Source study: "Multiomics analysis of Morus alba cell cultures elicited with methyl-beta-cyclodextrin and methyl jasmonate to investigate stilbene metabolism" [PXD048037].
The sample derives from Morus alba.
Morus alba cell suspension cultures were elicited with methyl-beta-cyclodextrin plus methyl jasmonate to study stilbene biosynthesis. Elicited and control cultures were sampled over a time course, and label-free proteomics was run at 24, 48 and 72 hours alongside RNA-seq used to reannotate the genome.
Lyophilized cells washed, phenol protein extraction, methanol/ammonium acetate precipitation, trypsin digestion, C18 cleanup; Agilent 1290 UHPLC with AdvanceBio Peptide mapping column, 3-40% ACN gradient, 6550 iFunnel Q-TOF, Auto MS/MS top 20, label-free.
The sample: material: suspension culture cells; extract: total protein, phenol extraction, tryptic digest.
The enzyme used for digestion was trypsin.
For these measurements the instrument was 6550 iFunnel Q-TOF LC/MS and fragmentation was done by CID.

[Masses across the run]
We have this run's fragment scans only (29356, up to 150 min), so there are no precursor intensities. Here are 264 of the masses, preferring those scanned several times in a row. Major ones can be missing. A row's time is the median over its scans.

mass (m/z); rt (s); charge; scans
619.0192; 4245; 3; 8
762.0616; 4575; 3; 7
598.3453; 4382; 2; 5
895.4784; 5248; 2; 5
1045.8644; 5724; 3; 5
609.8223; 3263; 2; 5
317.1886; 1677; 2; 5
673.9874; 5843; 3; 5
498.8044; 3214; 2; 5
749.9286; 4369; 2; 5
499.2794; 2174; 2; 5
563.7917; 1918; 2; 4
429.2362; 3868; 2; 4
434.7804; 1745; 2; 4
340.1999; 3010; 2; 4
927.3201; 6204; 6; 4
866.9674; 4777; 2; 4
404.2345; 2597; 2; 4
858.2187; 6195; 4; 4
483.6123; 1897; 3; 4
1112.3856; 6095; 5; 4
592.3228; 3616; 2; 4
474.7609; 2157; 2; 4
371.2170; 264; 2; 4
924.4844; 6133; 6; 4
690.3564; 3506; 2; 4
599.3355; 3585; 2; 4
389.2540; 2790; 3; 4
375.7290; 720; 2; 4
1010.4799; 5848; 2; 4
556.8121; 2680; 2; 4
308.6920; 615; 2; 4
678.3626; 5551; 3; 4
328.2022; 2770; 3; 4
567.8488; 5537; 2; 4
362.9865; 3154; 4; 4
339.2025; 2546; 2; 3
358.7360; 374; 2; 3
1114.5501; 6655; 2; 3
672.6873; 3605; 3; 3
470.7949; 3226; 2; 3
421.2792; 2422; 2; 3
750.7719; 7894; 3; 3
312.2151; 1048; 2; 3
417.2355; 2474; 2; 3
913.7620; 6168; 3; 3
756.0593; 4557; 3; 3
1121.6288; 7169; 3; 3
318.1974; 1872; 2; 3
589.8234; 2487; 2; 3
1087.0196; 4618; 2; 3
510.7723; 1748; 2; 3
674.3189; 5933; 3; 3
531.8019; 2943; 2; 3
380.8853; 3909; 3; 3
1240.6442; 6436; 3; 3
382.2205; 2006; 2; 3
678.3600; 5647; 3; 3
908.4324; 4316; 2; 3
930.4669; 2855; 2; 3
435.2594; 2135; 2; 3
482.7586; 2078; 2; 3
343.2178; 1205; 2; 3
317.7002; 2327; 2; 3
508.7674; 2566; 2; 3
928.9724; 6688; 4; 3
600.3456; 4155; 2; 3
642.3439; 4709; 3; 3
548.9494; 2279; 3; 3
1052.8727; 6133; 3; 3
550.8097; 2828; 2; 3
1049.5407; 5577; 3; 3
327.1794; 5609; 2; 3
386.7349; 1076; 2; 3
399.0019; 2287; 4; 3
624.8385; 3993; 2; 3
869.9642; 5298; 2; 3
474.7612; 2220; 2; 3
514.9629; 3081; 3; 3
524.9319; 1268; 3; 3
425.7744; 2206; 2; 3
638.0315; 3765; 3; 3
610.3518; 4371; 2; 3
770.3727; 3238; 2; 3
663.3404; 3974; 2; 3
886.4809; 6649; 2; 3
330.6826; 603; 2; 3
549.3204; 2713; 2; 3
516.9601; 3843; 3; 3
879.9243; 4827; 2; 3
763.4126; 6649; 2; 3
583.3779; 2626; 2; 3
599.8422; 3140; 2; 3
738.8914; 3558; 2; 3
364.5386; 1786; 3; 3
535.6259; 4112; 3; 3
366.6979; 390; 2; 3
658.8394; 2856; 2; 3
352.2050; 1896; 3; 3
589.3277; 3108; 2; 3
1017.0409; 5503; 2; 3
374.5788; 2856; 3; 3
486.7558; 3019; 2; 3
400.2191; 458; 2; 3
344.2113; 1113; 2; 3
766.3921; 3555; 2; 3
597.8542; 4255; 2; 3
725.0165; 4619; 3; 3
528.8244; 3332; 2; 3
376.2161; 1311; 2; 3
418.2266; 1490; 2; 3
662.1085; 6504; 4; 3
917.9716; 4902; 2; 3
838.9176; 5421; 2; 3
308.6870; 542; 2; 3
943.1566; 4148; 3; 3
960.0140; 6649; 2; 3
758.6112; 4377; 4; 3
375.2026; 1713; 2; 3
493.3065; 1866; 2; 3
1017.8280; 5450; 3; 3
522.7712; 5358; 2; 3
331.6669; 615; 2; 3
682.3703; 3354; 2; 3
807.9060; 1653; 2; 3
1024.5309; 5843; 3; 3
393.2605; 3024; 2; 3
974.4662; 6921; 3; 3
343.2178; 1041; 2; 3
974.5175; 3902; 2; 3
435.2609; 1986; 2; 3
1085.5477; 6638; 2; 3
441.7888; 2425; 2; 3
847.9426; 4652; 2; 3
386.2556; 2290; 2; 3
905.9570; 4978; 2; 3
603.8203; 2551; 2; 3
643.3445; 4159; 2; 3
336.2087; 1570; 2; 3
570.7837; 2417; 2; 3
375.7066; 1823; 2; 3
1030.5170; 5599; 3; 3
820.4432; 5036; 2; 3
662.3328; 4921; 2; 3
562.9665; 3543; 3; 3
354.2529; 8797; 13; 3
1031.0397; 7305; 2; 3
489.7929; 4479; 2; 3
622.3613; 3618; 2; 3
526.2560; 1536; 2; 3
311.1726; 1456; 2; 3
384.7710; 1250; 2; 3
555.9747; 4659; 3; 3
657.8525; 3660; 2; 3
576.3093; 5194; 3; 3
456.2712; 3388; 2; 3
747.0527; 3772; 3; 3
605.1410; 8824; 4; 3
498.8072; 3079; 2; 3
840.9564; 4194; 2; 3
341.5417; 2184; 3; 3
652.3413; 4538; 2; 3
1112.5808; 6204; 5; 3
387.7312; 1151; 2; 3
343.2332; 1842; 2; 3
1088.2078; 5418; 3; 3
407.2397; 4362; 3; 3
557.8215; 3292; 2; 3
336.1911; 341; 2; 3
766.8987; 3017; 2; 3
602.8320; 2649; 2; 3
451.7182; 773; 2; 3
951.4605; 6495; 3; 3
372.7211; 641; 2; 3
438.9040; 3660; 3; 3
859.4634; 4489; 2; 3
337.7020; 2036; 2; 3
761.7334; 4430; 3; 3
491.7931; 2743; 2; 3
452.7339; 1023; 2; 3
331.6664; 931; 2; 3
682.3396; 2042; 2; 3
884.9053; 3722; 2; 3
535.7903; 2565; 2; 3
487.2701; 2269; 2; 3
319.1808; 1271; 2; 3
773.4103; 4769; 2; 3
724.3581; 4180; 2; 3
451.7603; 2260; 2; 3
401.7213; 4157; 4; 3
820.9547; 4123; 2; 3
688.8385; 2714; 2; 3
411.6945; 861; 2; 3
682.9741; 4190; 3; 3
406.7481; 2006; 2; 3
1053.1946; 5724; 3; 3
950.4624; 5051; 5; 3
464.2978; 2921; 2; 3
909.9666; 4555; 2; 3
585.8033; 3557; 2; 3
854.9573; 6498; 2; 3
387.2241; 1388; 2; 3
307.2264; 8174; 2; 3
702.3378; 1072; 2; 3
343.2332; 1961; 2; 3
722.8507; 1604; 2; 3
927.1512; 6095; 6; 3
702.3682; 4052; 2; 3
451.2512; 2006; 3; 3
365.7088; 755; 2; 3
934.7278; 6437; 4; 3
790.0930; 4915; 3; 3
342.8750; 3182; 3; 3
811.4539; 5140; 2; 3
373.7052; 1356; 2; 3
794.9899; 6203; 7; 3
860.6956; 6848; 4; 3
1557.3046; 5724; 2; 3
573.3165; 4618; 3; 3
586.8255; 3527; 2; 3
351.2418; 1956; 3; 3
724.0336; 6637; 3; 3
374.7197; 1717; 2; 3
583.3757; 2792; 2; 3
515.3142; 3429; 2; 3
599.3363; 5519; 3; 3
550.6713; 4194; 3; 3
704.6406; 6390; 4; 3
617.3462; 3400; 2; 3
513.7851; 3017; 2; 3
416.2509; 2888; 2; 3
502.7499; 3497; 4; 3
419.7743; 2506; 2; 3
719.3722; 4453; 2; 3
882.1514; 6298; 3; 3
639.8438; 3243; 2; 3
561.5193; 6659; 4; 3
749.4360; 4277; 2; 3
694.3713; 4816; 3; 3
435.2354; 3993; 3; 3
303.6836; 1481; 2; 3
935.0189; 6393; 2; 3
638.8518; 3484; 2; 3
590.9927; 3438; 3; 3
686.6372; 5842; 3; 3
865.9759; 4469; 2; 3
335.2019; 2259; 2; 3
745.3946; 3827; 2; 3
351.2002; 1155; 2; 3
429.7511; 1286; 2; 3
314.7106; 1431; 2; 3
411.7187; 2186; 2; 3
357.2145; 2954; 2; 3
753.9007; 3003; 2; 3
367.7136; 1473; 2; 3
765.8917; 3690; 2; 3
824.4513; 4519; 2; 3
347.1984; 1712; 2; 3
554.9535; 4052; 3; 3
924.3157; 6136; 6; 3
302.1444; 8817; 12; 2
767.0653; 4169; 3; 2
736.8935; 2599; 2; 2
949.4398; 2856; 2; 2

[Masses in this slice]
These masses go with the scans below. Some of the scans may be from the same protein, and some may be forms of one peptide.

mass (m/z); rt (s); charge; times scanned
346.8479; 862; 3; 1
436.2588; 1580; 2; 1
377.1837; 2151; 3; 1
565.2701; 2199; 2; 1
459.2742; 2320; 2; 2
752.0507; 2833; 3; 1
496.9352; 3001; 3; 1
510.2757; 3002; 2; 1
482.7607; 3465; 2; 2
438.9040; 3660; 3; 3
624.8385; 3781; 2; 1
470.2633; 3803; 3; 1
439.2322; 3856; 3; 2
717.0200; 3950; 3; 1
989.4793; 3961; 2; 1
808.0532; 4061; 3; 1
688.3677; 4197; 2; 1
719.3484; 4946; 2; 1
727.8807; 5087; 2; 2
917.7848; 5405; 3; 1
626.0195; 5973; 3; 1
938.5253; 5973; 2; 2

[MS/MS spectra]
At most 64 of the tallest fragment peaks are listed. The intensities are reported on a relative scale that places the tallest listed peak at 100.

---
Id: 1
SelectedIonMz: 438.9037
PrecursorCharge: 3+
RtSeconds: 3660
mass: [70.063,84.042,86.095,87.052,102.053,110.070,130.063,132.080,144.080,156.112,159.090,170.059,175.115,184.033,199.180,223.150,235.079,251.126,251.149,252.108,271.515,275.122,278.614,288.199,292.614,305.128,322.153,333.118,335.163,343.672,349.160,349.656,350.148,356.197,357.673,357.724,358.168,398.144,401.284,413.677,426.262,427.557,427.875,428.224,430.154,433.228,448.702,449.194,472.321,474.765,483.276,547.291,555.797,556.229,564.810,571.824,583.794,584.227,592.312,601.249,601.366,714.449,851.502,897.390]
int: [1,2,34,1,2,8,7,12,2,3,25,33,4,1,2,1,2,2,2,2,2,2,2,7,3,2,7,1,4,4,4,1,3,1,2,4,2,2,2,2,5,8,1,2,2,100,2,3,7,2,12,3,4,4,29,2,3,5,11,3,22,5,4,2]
First choice: WYNHIEALLR
Match probability: 99%
Matched peaks: 86.095 imm. L/I | 110.070 imm. H | 159.090 imm. W | 251.149 internal HI | 252.108 internal NH | 288.199 y2 | 292.614 b4-NH3^2 | 322.153 a2 | 349.160 b5-NH3^2 | 350.148 b2 | 357.673 b5^2 | 357.724 y6^2 | 401.284 y3 | 413.677 b6-NH3^2 | 426.262 y7^2 | 433.228 precursor-NH3^3 | 448.702 b7-H2O^2 | 449.194 b7-NH3^2 | 472.321 y4 | 474.765 y8-NH3^2 | 483.276 y8^2 | 555.797 y9-H2O^2 | 564.810 y9^2 | 584.227 b4-NH3 | 601.249 b4 | 601.366 y5 | 714.449 y6 | 851.502 y7 | 897.390 b7-NH3

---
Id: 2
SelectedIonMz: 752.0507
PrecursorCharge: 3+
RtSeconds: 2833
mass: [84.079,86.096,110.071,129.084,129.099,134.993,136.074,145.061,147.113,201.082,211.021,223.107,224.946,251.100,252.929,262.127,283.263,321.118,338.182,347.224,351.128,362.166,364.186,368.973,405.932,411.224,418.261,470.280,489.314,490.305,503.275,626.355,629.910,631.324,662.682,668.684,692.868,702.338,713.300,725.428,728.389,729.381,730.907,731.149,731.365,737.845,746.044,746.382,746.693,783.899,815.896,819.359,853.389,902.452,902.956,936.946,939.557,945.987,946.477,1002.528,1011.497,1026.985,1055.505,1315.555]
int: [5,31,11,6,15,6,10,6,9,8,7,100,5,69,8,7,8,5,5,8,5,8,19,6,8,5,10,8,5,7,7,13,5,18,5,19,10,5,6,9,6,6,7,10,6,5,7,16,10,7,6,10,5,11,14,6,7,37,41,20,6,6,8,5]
First choice: SYISGYQASKDDITVHAALSK
Match probability: 99%
Matched peaks: 84.079 imm. K-NH3 | 86.096 imm. L/I | 110.071 imm. H | 136.074 imm. Y | 145.061 internal SG | 147.113 y1 | 223.107 a2 | 251.100 b2 | 338.182 internal TVH | 347.224 y3 | 364.186 b3 | 418.261 y4 | 470.280 y9^2 | 626.355 y6 | 692.868 y13^2 | 725.428 y7 | 728.389 y14^2 | 746.044 precursor-H2O^3 | 746.382 precursor-NH3^3 | 783.899 y15-NH3^2 | 853.389 b8-NH3 | 902.452 y17^2 | 902.956 y17^2 13C | 939.557 y9 | 945.987 y18^2 | 1002.528 y19^2 | 1315.555 b12

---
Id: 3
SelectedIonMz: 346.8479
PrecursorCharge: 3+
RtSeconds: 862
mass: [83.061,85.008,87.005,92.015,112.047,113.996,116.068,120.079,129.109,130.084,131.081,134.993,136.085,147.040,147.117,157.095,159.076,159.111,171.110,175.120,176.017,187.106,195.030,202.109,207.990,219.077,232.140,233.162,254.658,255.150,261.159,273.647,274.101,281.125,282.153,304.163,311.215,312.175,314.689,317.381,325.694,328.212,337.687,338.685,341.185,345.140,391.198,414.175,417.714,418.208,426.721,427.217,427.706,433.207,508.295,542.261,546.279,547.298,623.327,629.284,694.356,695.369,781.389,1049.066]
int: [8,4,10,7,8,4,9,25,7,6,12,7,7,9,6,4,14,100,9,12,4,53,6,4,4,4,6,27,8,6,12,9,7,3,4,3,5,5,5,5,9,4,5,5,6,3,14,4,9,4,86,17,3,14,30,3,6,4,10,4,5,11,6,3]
First choice: SVASADPVHR
Match probability: 99%
Matched peaks: 131.081 internal AS-CO | 159.076 internal AS | 159.111 a2 | 171.110 internal VA | 175.120 y1 | 187.106 b2 | 274.101 internal SAD | 312.175 y2 | 345.140 internal ASAD | 391.198 y7^2 | 417.714 y8-H2O^2 | 418.208 y8-NH3^2 | 426.721 y8^2 | 508.295 y4 | 623.327 y5 | 694.356 y6 | 781.389 y7

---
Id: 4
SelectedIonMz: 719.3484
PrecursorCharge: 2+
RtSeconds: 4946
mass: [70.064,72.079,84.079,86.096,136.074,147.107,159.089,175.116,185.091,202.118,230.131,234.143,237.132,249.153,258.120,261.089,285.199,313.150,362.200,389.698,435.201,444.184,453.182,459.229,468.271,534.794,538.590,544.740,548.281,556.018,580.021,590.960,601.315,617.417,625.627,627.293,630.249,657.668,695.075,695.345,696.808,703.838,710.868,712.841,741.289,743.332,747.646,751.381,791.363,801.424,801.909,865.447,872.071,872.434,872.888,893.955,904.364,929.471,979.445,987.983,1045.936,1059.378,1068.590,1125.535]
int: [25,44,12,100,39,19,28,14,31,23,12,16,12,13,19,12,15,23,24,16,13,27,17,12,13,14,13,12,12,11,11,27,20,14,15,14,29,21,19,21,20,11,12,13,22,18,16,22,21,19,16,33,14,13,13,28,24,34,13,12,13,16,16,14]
First choice: [+27.9949]-GVQMEGLFWGASK
Match probability: 90%
Matched peaks: 72.079 imm. V | 84.079 imm. K-NH3 | 86.096 imm. L/I | 159.089 imm. W | 185.091 b2 | 234.143 y2 | 313.150 b3 | 362.200 y4 | 444.184 b4 | 548.281 y5 | 627.293 y11^2 | 630.249 b6 | 695.345 y6 | 743.332 b7 | 865.447 y8 | 1125.535 y10

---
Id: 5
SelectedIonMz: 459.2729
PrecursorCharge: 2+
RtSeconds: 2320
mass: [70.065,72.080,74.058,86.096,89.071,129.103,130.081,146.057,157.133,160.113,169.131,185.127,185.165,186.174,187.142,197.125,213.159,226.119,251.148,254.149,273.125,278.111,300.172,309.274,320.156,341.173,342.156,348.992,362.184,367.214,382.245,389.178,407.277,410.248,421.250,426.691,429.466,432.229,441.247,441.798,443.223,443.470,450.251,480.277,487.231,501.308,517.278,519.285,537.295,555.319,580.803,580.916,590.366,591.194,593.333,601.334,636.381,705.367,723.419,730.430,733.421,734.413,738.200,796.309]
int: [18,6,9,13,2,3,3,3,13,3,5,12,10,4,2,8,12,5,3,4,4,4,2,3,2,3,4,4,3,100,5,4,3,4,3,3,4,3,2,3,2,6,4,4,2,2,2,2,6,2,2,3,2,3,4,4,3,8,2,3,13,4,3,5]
First choice: LAPVGYGIK
Match probability: 80%
Matched peaks: 70.065 imm. P | 72.080 imm. V | 86.096 imm. L/I | 129.103 y1-H2O | 157.133 a2 | 185.127 b2 | 197.125 internal PV | 254.149 internal PVG | 278.111 internal GYG | 320.156 internal VGY | 367.214 y7^2 | 480.277 y4 | 537.295 y5 | 601.334 b6 | 636.381 y6 | 733.421 y7

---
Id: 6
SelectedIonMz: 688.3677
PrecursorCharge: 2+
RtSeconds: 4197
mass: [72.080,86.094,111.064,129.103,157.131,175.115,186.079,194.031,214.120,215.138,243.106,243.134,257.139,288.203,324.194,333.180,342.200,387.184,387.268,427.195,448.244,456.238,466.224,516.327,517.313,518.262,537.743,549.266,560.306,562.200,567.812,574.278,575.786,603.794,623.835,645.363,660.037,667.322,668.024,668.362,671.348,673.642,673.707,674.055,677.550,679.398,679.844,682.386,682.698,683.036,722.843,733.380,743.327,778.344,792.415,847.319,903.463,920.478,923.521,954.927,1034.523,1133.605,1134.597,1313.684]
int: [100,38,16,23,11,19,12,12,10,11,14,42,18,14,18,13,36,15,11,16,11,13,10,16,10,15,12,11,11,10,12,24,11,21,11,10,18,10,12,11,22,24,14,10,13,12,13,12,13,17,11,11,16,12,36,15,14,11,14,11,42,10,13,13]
First choice: ELVNQFEEVLR
Match probability: 99%
Matched peaks: 72.080 imm. V | 86.094 imm. L/I | 175.115 y1 | 215.138 a2 | 243.134 b2 | 288.203 y2 | 324.194 b3-H2O | 342.200 b3 | 387.268 y3 | 456.238 b4 | 623.835 y10^2 | 645.363 y5 | 679.844 precursor-NH3^2 | 792.415 y6 | 903.463 y7-NH3 | 920.478 y7 | 1034.523 y8 | 1133.605 y9

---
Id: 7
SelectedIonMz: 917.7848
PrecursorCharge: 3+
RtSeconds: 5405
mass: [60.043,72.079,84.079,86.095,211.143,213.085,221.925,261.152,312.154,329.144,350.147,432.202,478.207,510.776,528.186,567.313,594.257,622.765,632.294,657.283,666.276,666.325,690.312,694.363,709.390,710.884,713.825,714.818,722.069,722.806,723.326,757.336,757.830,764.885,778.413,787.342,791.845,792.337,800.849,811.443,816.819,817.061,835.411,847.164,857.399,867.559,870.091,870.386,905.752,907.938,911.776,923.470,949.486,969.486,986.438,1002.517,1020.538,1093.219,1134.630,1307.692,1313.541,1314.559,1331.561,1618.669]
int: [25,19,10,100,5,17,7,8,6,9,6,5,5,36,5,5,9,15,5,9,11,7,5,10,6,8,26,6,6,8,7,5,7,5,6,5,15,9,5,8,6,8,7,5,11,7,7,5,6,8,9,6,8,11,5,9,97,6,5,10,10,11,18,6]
First choice: LPSPMGESAVDCGSLSSLPDVSFTIGGK
Match probability: 90%
Matched peaks: 60.043 imm. S | 72.079 imm. V | 86.095 imm. L/I | 211.143 b2 | 213.085 internal PD | 261.152 y3 | 312.154 internal PDV | 510.776 y10^2 | 567.313 y11^2 | 709.390 y7 | 710.884 y14^2 | 870.386 b9 | 911.776 precursor-H2O^3 | 923.470 y9 | 969.486 b10 | 1002.517 y10-H2O | 1020.538 y10 | 1307.692 y13 | 1313.541 b14-H2O | 1331.561 b14

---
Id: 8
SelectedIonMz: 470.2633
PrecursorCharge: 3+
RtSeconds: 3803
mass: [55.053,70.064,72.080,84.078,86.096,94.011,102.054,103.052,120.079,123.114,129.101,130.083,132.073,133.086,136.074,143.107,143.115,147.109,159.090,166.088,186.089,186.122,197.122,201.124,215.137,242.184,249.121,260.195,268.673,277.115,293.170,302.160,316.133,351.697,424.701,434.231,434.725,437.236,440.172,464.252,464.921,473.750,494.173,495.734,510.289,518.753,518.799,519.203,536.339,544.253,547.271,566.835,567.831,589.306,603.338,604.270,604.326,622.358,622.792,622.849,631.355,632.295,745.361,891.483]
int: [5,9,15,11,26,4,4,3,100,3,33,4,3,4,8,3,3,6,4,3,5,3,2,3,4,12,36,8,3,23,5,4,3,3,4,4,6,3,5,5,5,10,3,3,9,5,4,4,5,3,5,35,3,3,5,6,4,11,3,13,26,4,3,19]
First choice: FELKPEEYILK
Match probability: 99%
Matched peaks: 70.064 imm. P | 86.096 imm. L/I | 102.054 imm. E | 120.079 imm. F | 129.101 y1-H2O | 130.083 y1-NH3 | 136.074 imm. Y | 147.109 y1 | 242.184 y2-H2O | 249.121 a2 | 260.195 y2 | 268.673 y4^2 | 277.115 b2 | 437.236 y7-H2O^2 | 464.252 precursor-H2O^3 | 510.289 y8^2 | 518.753 b8^2 | 519.203 internal PEEY | 536.339 y4 | 566.835 y9^2 | 622.358 y10-H2O^2 | 622.849 y10-NH3^2 | 631.355 y10^2 | 891.483 y7

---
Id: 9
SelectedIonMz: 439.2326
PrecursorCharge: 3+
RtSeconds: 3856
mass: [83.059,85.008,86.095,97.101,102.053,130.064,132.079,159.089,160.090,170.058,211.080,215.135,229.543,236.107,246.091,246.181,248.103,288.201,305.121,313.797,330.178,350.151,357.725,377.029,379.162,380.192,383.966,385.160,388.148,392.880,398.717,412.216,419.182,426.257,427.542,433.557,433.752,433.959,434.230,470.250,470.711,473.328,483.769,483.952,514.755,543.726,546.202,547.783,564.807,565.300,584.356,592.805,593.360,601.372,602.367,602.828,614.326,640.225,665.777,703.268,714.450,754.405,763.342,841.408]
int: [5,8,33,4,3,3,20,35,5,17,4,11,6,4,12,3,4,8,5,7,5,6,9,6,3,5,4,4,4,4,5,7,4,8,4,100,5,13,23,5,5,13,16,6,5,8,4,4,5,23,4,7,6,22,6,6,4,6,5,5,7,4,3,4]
Against scan 1, the neutral mass is about 0.99 Da heavier. Shared peaks include scan 1's b2, y2, y5, y6, y6^2 and y7^2. Shifted by that mass, divided by the ion's charge: scan 1's y8^2 to 483.769, y9^2 to 565.300.
First choice: WYN[+0.9840]HIEALLR
Match probability: 98%
Matched peaks: 86.095 imm. L/I | 159.089 imm. W | 288.201 y2 | 350.151 b2 | 357.725 y6^2 | 380.192 internal HIE | 426.257 y7^2 | 433.557 precursor-NH3^3 | 483.769 y8^2 | 514.755 b8^2 | 565.300 y9^2 | 601.372 y5 | 714.450 y6

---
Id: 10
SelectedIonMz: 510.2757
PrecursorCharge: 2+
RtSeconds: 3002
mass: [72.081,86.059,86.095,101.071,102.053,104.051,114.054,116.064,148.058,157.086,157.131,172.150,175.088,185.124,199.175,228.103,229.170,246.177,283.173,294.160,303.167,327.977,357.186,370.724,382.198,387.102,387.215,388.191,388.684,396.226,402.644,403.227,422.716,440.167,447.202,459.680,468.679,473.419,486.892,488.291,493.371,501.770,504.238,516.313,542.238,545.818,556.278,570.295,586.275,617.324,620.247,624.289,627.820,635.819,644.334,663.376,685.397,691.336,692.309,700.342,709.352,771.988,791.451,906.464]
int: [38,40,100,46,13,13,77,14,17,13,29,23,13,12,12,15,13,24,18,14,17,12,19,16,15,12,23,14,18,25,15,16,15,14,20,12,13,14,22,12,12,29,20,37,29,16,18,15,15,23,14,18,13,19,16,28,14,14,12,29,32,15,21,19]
First choice: LDQFLIDR
Match probability: 90%
Matched peaks: 86.095 imm. L/I | 101.071 imm. Q | 387.215 y6-H2O^2 | 396.226 y6^2 | 403.227 y3 | 501.770 precursor-NH3^2 | 504.238 b4 | 516.313 y4 | 617.324 b5 | 663.376 y5 | 791.451 y6 | 906.464 y7

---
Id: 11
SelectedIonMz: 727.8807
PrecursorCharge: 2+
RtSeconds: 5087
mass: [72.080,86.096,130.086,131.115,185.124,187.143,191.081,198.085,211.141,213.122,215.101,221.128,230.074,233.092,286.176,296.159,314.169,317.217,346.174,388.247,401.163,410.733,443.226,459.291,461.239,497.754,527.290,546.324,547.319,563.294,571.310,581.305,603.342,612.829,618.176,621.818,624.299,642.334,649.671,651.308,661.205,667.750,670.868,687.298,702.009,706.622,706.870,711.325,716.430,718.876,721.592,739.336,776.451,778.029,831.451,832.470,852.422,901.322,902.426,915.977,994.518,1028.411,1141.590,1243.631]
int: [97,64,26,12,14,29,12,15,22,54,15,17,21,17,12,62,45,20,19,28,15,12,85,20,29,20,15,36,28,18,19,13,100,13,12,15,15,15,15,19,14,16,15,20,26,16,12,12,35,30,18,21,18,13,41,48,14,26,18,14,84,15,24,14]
First choice: [+42.0106]-AVTFYDLGSAAGLK
Match probability: 99%
Matched peaks: 72.080 imm. V | 86.096 imm. L/I | 130.086 y1-NH3 | 213.122 b2 | 286.176 a3 | 296.159 b3-H2O | 314.169 b3 | 317.217 y3 | 443.226 b4-H2O | 459.291 y5 | 461.239 b4 | 497.754 y10^2 | 546.324 y6 | 603.342 y7 | 621.818 y12^2 | 624.299 b5 | 716.430 y8 | 718.876 precursor-H2O^2 | 739.336 b6 | 831.451 y9 | 852.422 b7 | 994.518 y10 | 1141.590 y11

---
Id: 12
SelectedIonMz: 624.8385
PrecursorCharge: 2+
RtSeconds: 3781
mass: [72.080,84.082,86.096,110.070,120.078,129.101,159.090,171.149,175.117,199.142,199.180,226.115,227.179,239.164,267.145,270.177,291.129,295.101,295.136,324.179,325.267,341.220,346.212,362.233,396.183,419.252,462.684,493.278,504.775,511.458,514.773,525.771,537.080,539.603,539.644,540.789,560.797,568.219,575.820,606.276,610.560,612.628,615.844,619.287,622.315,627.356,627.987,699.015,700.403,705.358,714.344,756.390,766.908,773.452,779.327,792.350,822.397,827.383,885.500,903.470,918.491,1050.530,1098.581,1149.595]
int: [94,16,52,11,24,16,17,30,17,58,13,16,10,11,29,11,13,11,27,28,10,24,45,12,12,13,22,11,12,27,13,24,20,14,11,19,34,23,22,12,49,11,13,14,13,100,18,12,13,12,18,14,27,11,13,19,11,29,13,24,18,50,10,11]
First choice: VVFFEPQNLR
Match probability: 99%
Matched peaks: 72.080 imm. V | 86.096 imm. L/I | 120.078 imm. F | 171.149 a2 | 175.117 y1 | 199.142 b2 | 226.115 internal PQ | 346.212 b3 | 493.278 b4 | 525.771 y8^2 | 615.844 precursor-H2O^2 | 622.315 b5 | 627.356 y5 | 756.390 y6 | 903.470 y7 | 1050.530 y8 | 1149.595 y9

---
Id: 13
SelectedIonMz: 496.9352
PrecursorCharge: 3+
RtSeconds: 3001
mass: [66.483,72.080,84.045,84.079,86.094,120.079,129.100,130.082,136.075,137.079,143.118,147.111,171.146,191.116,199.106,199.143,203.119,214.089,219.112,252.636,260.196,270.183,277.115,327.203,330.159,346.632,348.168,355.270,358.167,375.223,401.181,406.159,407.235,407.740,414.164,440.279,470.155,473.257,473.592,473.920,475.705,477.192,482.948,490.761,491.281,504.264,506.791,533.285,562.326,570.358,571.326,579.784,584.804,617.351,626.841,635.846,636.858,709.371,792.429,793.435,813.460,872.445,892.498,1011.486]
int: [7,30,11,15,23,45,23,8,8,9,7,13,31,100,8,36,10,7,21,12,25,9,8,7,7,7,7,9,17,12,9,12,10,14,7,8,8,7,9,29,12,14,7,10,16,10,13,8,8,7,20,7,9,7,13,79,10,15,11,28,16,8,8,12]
First choice: AFEEAKPVIEDLK
Match probability: 99%
Matched peaks: 72.080 imm. V | 84.045 imm. E-H2O | 84.079 imm. K-NH3 | 86.094 imm. L/I | 120.079 imm. F | 147.111 y1 | 191.116 a2 | 219.112 b2 | 252.636 y4^2 | 260.196 y2 | 277.115 internal FE | 330.159 b6-NH3^2 | 375.223 y3 | 406.159 internal FEE | 407.235 y7^2 | 473.257 y12^3 | 473.592 y12^3 13C | 477.192 b4 | 504.264 y4 | 562.326 y10-H2O^2 | 571.326 y10^2 | 617.351 y5 | 626.841 y11-H2O^2 | 635.846 y11^2 | 709.371 y12^2 | 813.460 y7 | 872.445 b8

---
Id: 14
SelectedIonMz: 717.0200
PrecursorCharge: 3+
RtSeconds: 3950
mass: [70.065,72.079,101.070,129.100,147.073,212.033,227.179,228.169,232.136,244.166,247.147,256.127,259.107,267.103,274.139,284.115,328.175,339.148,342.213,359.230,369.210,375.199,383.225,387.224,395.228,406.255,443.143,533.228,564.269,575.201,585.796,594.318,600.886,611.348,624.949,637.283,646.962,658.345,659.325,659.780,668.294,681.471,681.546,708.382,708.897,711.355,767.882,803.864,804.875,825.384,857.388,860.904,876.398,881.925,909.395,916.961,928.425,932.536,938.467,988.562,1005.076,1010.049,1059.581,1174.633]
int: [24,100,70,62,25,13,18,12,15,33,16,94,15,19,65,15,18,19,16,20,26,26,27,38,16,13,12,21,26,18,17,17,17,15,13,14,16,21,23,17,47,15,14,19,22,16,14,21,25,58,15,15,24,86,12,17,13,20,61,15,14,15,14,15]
First choice: SSVLLDVKPWDDETDMKK[+43.0058]
Match probability: 25%
Not ruled out: SSVLLDVKPWDDETDMK[+43.0058]K - 10%
Localization is not certain.
Matched peaks for the first candidate: 70.065 imm. P | 72.079 imm. V | 256.127 b3-H2O | 274.139 b3 | 359.230 a4 | 369.210 b4-H2O | 387.224 b4 | 711.355 precursor-NH3^3 | 825.384 y13^2 | 881.925 y14^2 | 909.395 y7 | 938.467 y15^2

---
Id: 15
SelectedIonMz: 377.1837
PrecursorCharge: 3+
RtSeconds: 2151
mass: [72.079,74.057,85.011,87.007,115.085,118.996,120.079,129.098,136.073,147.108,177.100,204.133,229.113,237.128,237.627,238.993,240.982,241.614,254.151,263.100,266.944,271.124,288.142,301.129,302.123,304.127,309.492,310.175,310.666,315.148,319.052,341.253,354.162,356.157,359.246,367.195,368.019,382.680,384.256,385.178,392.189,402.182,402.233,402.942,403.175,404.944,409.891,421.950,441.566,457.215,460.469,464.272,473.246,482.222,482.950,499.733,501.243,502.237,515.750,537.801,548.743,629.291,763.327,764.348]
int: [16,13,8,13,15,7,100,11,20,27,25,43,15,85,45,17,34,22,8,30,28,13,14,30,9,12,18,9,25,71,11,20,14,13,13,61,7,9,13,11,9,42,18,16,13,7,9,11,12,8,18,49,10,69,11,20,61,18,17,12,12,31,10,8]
First choice: YHTVFDYGK
Match probability: 99%
Matched peaks: 72.079 imm. V | 120.079 imm. F | 136.073 imm. Y | 204.133 y2 | 241.614 y4^2 | 301.129 b2 | 315.148 y5^2 | 367.195 y3 | 473.246 a4 | 482.222 y4 | 501.243 b4 | 629.291 y5

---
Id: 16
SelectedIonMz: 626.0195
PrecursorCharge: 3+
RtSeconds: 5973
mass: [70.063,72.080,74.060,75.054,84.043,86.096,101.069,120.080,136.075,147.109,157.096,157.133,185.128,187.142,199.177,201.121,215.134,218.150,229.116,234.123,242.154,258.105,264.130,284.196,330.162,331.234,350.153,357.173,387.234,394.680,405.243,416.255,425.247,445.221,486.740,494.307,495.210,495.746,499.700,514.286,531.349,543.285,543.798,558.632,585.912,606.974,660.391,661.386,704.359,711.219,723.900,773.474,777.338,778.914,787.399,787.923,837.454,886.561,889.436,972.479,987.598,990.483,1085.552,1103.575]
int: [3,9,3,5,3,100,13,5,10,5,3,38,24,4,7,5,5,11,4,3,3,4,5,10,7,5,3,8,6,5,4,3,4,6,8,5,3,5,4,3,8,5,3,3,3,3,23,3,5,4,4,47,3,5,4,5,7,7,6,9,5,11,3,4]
First choice: AIVEQYGQTIIESLLAK
Match probability: 99%
Matched peaks: 72.080 imm. V | 74.060 y1^2 | 84.043 imm. E-H2O | 86.096 imm. L/I | 136.075 imm. Y | 157.133 a2 | 185.128 b2 | 201.121 y2-NH3 | 218.150 y2 | 229.116 internal VE | 284.196 b3 | 331.234 y3 | 357.173 internal VEQ | 494.307 y9^2 | 531.349 y5 | 660.391 y6 | 704.359 b6 | 723.900 y13-NH3^2 | 773.474 y7 | 787.923 y14-H2O^2 | 837.454 y15-H2O^2 | 886.561 y8 | 889.436 b8 | 972.479 b9-H2O | 987.598 y9 | 990.483 b9 | 1085.552 b10-H2O | 1103.575 b10

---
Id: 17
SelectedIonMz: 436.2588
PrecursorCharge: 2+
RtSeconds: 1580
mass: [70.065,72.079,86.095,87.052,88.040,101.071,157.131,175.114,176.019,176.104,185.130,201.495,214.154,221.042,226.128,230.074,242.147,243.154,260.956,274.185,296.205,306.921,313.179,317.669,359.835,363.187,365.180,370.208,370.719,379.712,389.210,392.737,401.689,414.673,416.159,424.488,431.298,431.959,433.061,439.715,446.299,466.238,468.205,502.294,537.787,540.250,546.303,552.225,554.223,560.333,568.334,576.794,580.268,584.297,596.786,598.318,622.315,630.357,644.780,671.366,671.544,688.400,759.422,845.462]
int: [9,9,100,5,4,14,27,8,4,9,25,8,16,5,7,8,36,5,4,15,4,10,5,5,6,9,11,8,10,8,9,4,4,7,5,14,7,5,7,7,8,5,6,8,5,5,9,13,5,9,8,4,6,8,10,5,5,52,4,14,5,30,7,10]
First choice: LQQLDVR
Match probability: 90%
Matched peaks: 72.079 imm. V | 86.095 imm. L/I | 101.071 imm. Q | 214.154 a2 | 242.147 b2 | 274.185 y2 | 370.208 b3 | 379.712 y6^2 | 389.210 y3 | 502.294 y4 | 598.318 b5 | 630.357 y5

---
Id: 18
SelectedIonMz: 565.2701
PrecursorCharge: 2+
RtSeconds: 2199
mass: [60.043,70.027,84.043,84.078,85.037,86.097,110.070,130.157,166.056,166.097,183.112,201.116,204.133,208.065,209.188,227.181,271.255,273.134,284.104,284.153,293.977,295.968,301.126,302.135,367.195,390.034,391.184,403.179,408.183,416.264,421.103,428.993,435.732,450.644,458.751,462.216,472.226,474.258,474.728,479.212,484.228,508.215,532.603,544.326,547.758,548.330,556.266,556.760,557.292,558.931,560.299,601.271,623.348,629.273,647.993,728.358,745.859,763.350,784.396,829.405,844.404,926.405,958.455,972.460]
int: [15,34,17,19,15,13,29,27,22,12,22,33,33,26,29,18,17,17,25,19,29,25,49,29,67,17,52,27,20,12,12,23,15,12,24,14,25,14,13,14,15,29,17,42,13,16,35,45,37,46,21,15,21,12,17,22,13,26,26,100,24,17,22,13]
Same neutral mass as scan 15, in a different charge state. Shared peaks include scan 15's b2, y2 and y3.
First choice: YHTVFDYGK
Match probability: 95%
Matched peaks: 110.070 imm. H | 204.133 y2 | 273.134 a2 | 301.126 b2 | 367.195 y3 | 474.728 y8-H2O^2 | 556.266 precursor-H2O^2 | 556.760 precursor-NH3^2 | 728.358 y6 | 763.350 b6 | 829.405 y7 | 926.405 b7

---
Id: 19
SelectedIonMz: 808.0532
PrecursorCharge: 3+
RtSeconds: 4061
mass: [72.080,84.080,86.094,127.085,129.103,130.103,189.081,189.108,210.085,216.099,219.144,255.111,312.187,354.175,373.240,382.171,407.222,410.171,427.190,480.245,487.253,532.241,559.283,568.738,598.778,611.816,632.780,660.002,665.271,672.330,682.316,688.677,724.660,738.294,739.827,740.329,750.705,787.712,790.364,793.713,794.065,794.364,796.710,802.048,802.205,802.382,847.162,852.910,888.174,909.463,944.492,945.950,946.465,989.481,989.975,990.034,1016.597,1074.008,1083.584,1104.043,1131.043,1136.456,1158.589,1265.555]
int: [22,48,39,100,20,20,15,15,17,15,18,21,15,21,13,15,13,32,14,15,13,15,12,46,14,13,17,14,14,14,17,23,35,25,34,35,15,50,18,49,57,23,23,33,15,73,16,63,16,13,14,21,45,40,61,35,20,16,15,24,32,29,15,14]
First choice: ESGK[+43.0058]SSVLLDVKPWDDETDMK
Match probability: 40%
Matched peaks: 72.080 imm. V | 84.080 imm. K-NH3 | 86.094 imm. L/I | 129.103 y1-H2O | 427.190 b4-H2O | 532.241 b5 | 568.738 y9^2 | 632.780 y10^2 | 682.316 y11^2 | 738.294 y6 | 739.827 y12^2 | 740.329 y12^2 13C | 802.048 precursor-H2O^3 | 802.382 precursor-NH3^3 | 852.910 y14^2 | 944.492 b9 | 945.950 y16^2 | 989.481 y17^2 | 989.975 y17^2 13C | 1136.456 y9 | 1158.589 b11

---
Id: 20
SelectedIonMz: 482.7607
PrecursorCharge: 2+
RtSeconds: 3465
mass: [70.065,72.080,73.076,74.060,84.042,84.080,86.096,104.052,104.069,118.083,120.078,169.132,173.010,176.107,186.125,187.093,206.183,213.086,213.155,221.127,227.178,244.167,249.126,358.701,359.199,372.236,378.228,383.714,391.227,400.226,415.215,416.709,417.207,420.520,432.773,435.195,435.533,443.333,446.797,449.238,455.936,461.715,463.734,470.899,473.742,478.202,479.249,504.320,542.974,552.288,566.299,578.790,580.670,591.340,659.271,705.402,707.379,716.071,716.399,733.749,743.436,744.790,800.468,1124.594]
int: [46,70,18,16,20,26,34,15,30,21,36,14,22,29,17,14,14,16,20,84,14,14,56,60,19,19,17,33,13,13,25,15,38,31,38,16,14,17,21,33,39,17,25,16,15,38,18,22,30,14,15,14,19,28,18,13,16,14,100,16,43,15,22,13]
First choice: FTPDIFPK
Match probability: 90%
Matched peaks: 70.065 imm. P | 74.060 imm. T | 84.080 imm. K-NH3 | 86.096 imm. L/I | 120.078 imm. F | 221.127 a2 | 244.167 y2 | 249.126 b2 | 358.701 y6^2 | 391.227 y3 | 400.226 y7-H2O^2 | 504.320 y4 | 716.399 y6

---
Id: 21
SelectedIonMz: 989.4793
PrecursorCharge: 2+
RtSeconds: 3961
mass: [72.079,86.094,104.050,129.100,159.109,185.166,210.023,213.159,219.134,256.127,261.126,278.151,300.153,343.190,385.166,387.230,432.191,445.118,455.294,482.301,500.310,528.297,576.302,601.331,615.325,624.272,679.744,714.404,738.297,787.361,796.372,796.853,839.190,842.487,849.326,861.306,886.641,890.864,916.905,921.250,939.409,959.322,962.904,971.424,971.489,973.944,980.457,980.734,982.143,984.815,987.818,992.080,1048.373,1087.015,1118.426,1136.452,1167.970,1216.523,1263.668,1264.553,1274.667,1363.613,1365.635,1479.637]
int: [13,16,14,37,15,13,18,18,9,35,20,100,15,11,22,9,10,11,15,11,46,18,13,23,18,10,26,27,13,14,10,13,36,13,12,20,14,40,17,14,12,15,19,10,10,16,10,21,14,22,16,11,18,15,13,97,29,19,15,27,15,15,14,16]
First choice: SSVLLDVKPWDDETDMK
Match probability: 90%
Matched peaks: 72.079 imm. V | 86.094 imm. L/I | 104.050 imm. M | 185.166 internal VL-CO | 213.159 internal VL | 256.127 b3-H2O | 261.126 y2-NH3 | 278.151 y2 | 387.230 b4 | 482.301 b5-H2O | 500.310 b5 | 615.325 b6 | 624.272 y10-NH3^2 | 714.404 b7 | 738.297 y6 | 787.361 y13-H2O^2 | 796.372 y13^2 | 842.487 b8 | 980.457 precursor-H2O^2 | 1118.426 y9-H2O | 1136.452 y9 | 1264.553 y10 | 1363.613 y11

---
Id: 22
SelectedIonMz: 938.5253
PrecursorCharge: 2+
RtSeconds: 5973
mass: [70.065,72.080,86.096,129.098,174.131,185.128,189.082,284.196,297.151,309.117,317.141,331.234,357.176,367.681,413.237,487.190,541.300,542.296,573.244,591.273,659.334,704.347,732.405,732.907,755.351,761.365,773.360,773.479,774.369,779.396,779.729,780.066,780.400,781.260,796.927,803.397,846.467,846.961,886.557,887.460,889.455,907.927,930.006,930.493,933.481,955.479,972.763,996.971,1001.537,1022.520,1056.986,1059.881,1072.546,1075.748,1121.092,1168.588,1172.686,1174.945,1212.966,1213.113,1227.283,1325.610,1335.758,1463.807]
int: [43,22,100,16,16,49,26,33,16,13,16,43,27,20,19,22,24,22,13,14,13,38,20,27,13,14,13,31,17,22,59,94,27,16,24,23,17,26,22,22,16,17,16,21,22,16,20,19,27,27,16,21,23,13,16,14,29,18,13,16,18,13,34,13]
The same neutral mass as scan 16, at another charge and at about the same time. Recurring here: scan 16's b2, b3, b8, y3, y7 and y8.
First choice: AIVEQYGQTIIESLLAK
Match probability: 99%
Matched peaks: 72.080 imm. V | 86.096 imm. L/I | 185.128 b2 | 284.196 b3 | 331.234 y3 | 357.176 internal VEQ | 413.237 b4 | 541.300 b5 | 732.405 y13^2 | 732.907 y13^2 13C | 773.479 y7 | 796.927 y14^2 | 846.467 y15^2 | 846.961 y15^2 13C | 886.557 y8 | 889.455 b8 | 930.006 precursor-NH3^2 | 1172.686 y11 | 1335.758 y12 | 1463.807 y13

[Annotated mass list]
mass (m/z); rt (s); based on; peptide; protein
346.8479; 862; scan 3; SVASADPVHR; Uncharacterized RNA-binding protein (W9RRQ2)
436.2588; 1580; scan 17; LQQLDVR; Hypersensitive-induced response protein 1 (W9S324)
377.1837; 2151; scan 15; YHTVFDYGK; a variant or close relative of Aspartic proteinase (W9RRG4)
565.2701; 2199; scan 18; YHTVFDYGK; a variant or close relative of Aspartic proteinase (W9RRG4)
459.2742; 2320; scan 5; LAPVGYGIK (uncertain); a variant or close relative of Elongation factor 1-delta (W9RY62), if the peptide is right
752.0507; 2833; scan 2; SYISGYQASKDDITVHAALSK; Elongation factor 1-delta (W9RY62)
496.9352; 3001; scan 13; AFEEAKPVIEDLK; Dienelactone hydrolase domain-containing protein (W9RWJ6)
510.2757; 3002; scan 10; LDQFLIDR; Tryptophan--tRNA ligase, cytoplasmic (W9S271)
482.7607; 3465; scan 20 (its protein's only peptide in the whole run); FTPDIFPK; Peroxisomal multifunctional enzyme A (W9S007) (rests on one peptide)
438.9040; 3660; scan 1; WYNHIEALLR; Elongation factor 1-delta (W9RY62)
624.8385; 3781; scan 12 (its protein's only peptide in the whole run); VVFFEPQNLR; Putative carboxylesterase 13 (W9RY82) (rests on one peptide)
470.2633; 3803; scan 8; FELKPEEYILK; Aspartic proteinase (W9RRG4)
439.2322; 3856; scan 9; WYN[+0.9840]HIEALLR; Elongation factor 1-delta (W9RY62)
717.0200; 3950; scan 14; SSVLLDVKPWDDETDMKK[+43.0058] (only a guess); Elongation factor 1-delta (W9RY62), if the peptide is right
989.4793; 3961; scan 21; SSVLLDVKPWDDETDMK; Elongation factor 1-delta (W9RY62)
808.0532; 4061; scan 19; ESGK[+43.0058]SSVLLDVKPWDDETDMK (only a guess); Elongation factor 1-delta (W9RY62), if the peptide is right
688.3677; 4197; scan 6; ELVNQFEEVLR; Dienelactone hydrolase domain-containing protein (W9RU12)
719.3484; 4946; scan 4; [+27.9949]-GVQMEGLFWGASK; Elongation factor 1-delta (W9RY62)
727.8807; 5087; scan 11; [+42.0106]-AVTFYDLGSAAGLK; Elongation factor 1-delta (W9RY62)
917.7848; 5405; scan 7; LPSPMGESAVDCGSLSSLPDVSFTIGGK; Aspartic proteinase (W9RRG4)
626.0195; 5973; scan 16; AIVEQYGQTIIESLLAK; Aspartic proteinase (W9RRG4)
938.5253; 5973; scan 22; AIVEQYGQTIIESLLAK; Aspartic proteinase (W9RRG4)

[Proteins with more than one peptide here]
- Scans 1, 2, 4, 9, 11 and 21: 5 peptides of Elongation factor 1-delta (L484_005497, W9RY62, Morus notabilis). These scans cover residues 2-15, 25-45, 57-66, 139-155 and 163-175 of its 241 residues. Scans 5, 14 and 19 may belong here too.
- Scans 7, 8, 15, 16, 18 and 22: 4 peptides of Aspartic proteinase (L484_008067, W9RRG4, Morus notabilis) or of its close relatives.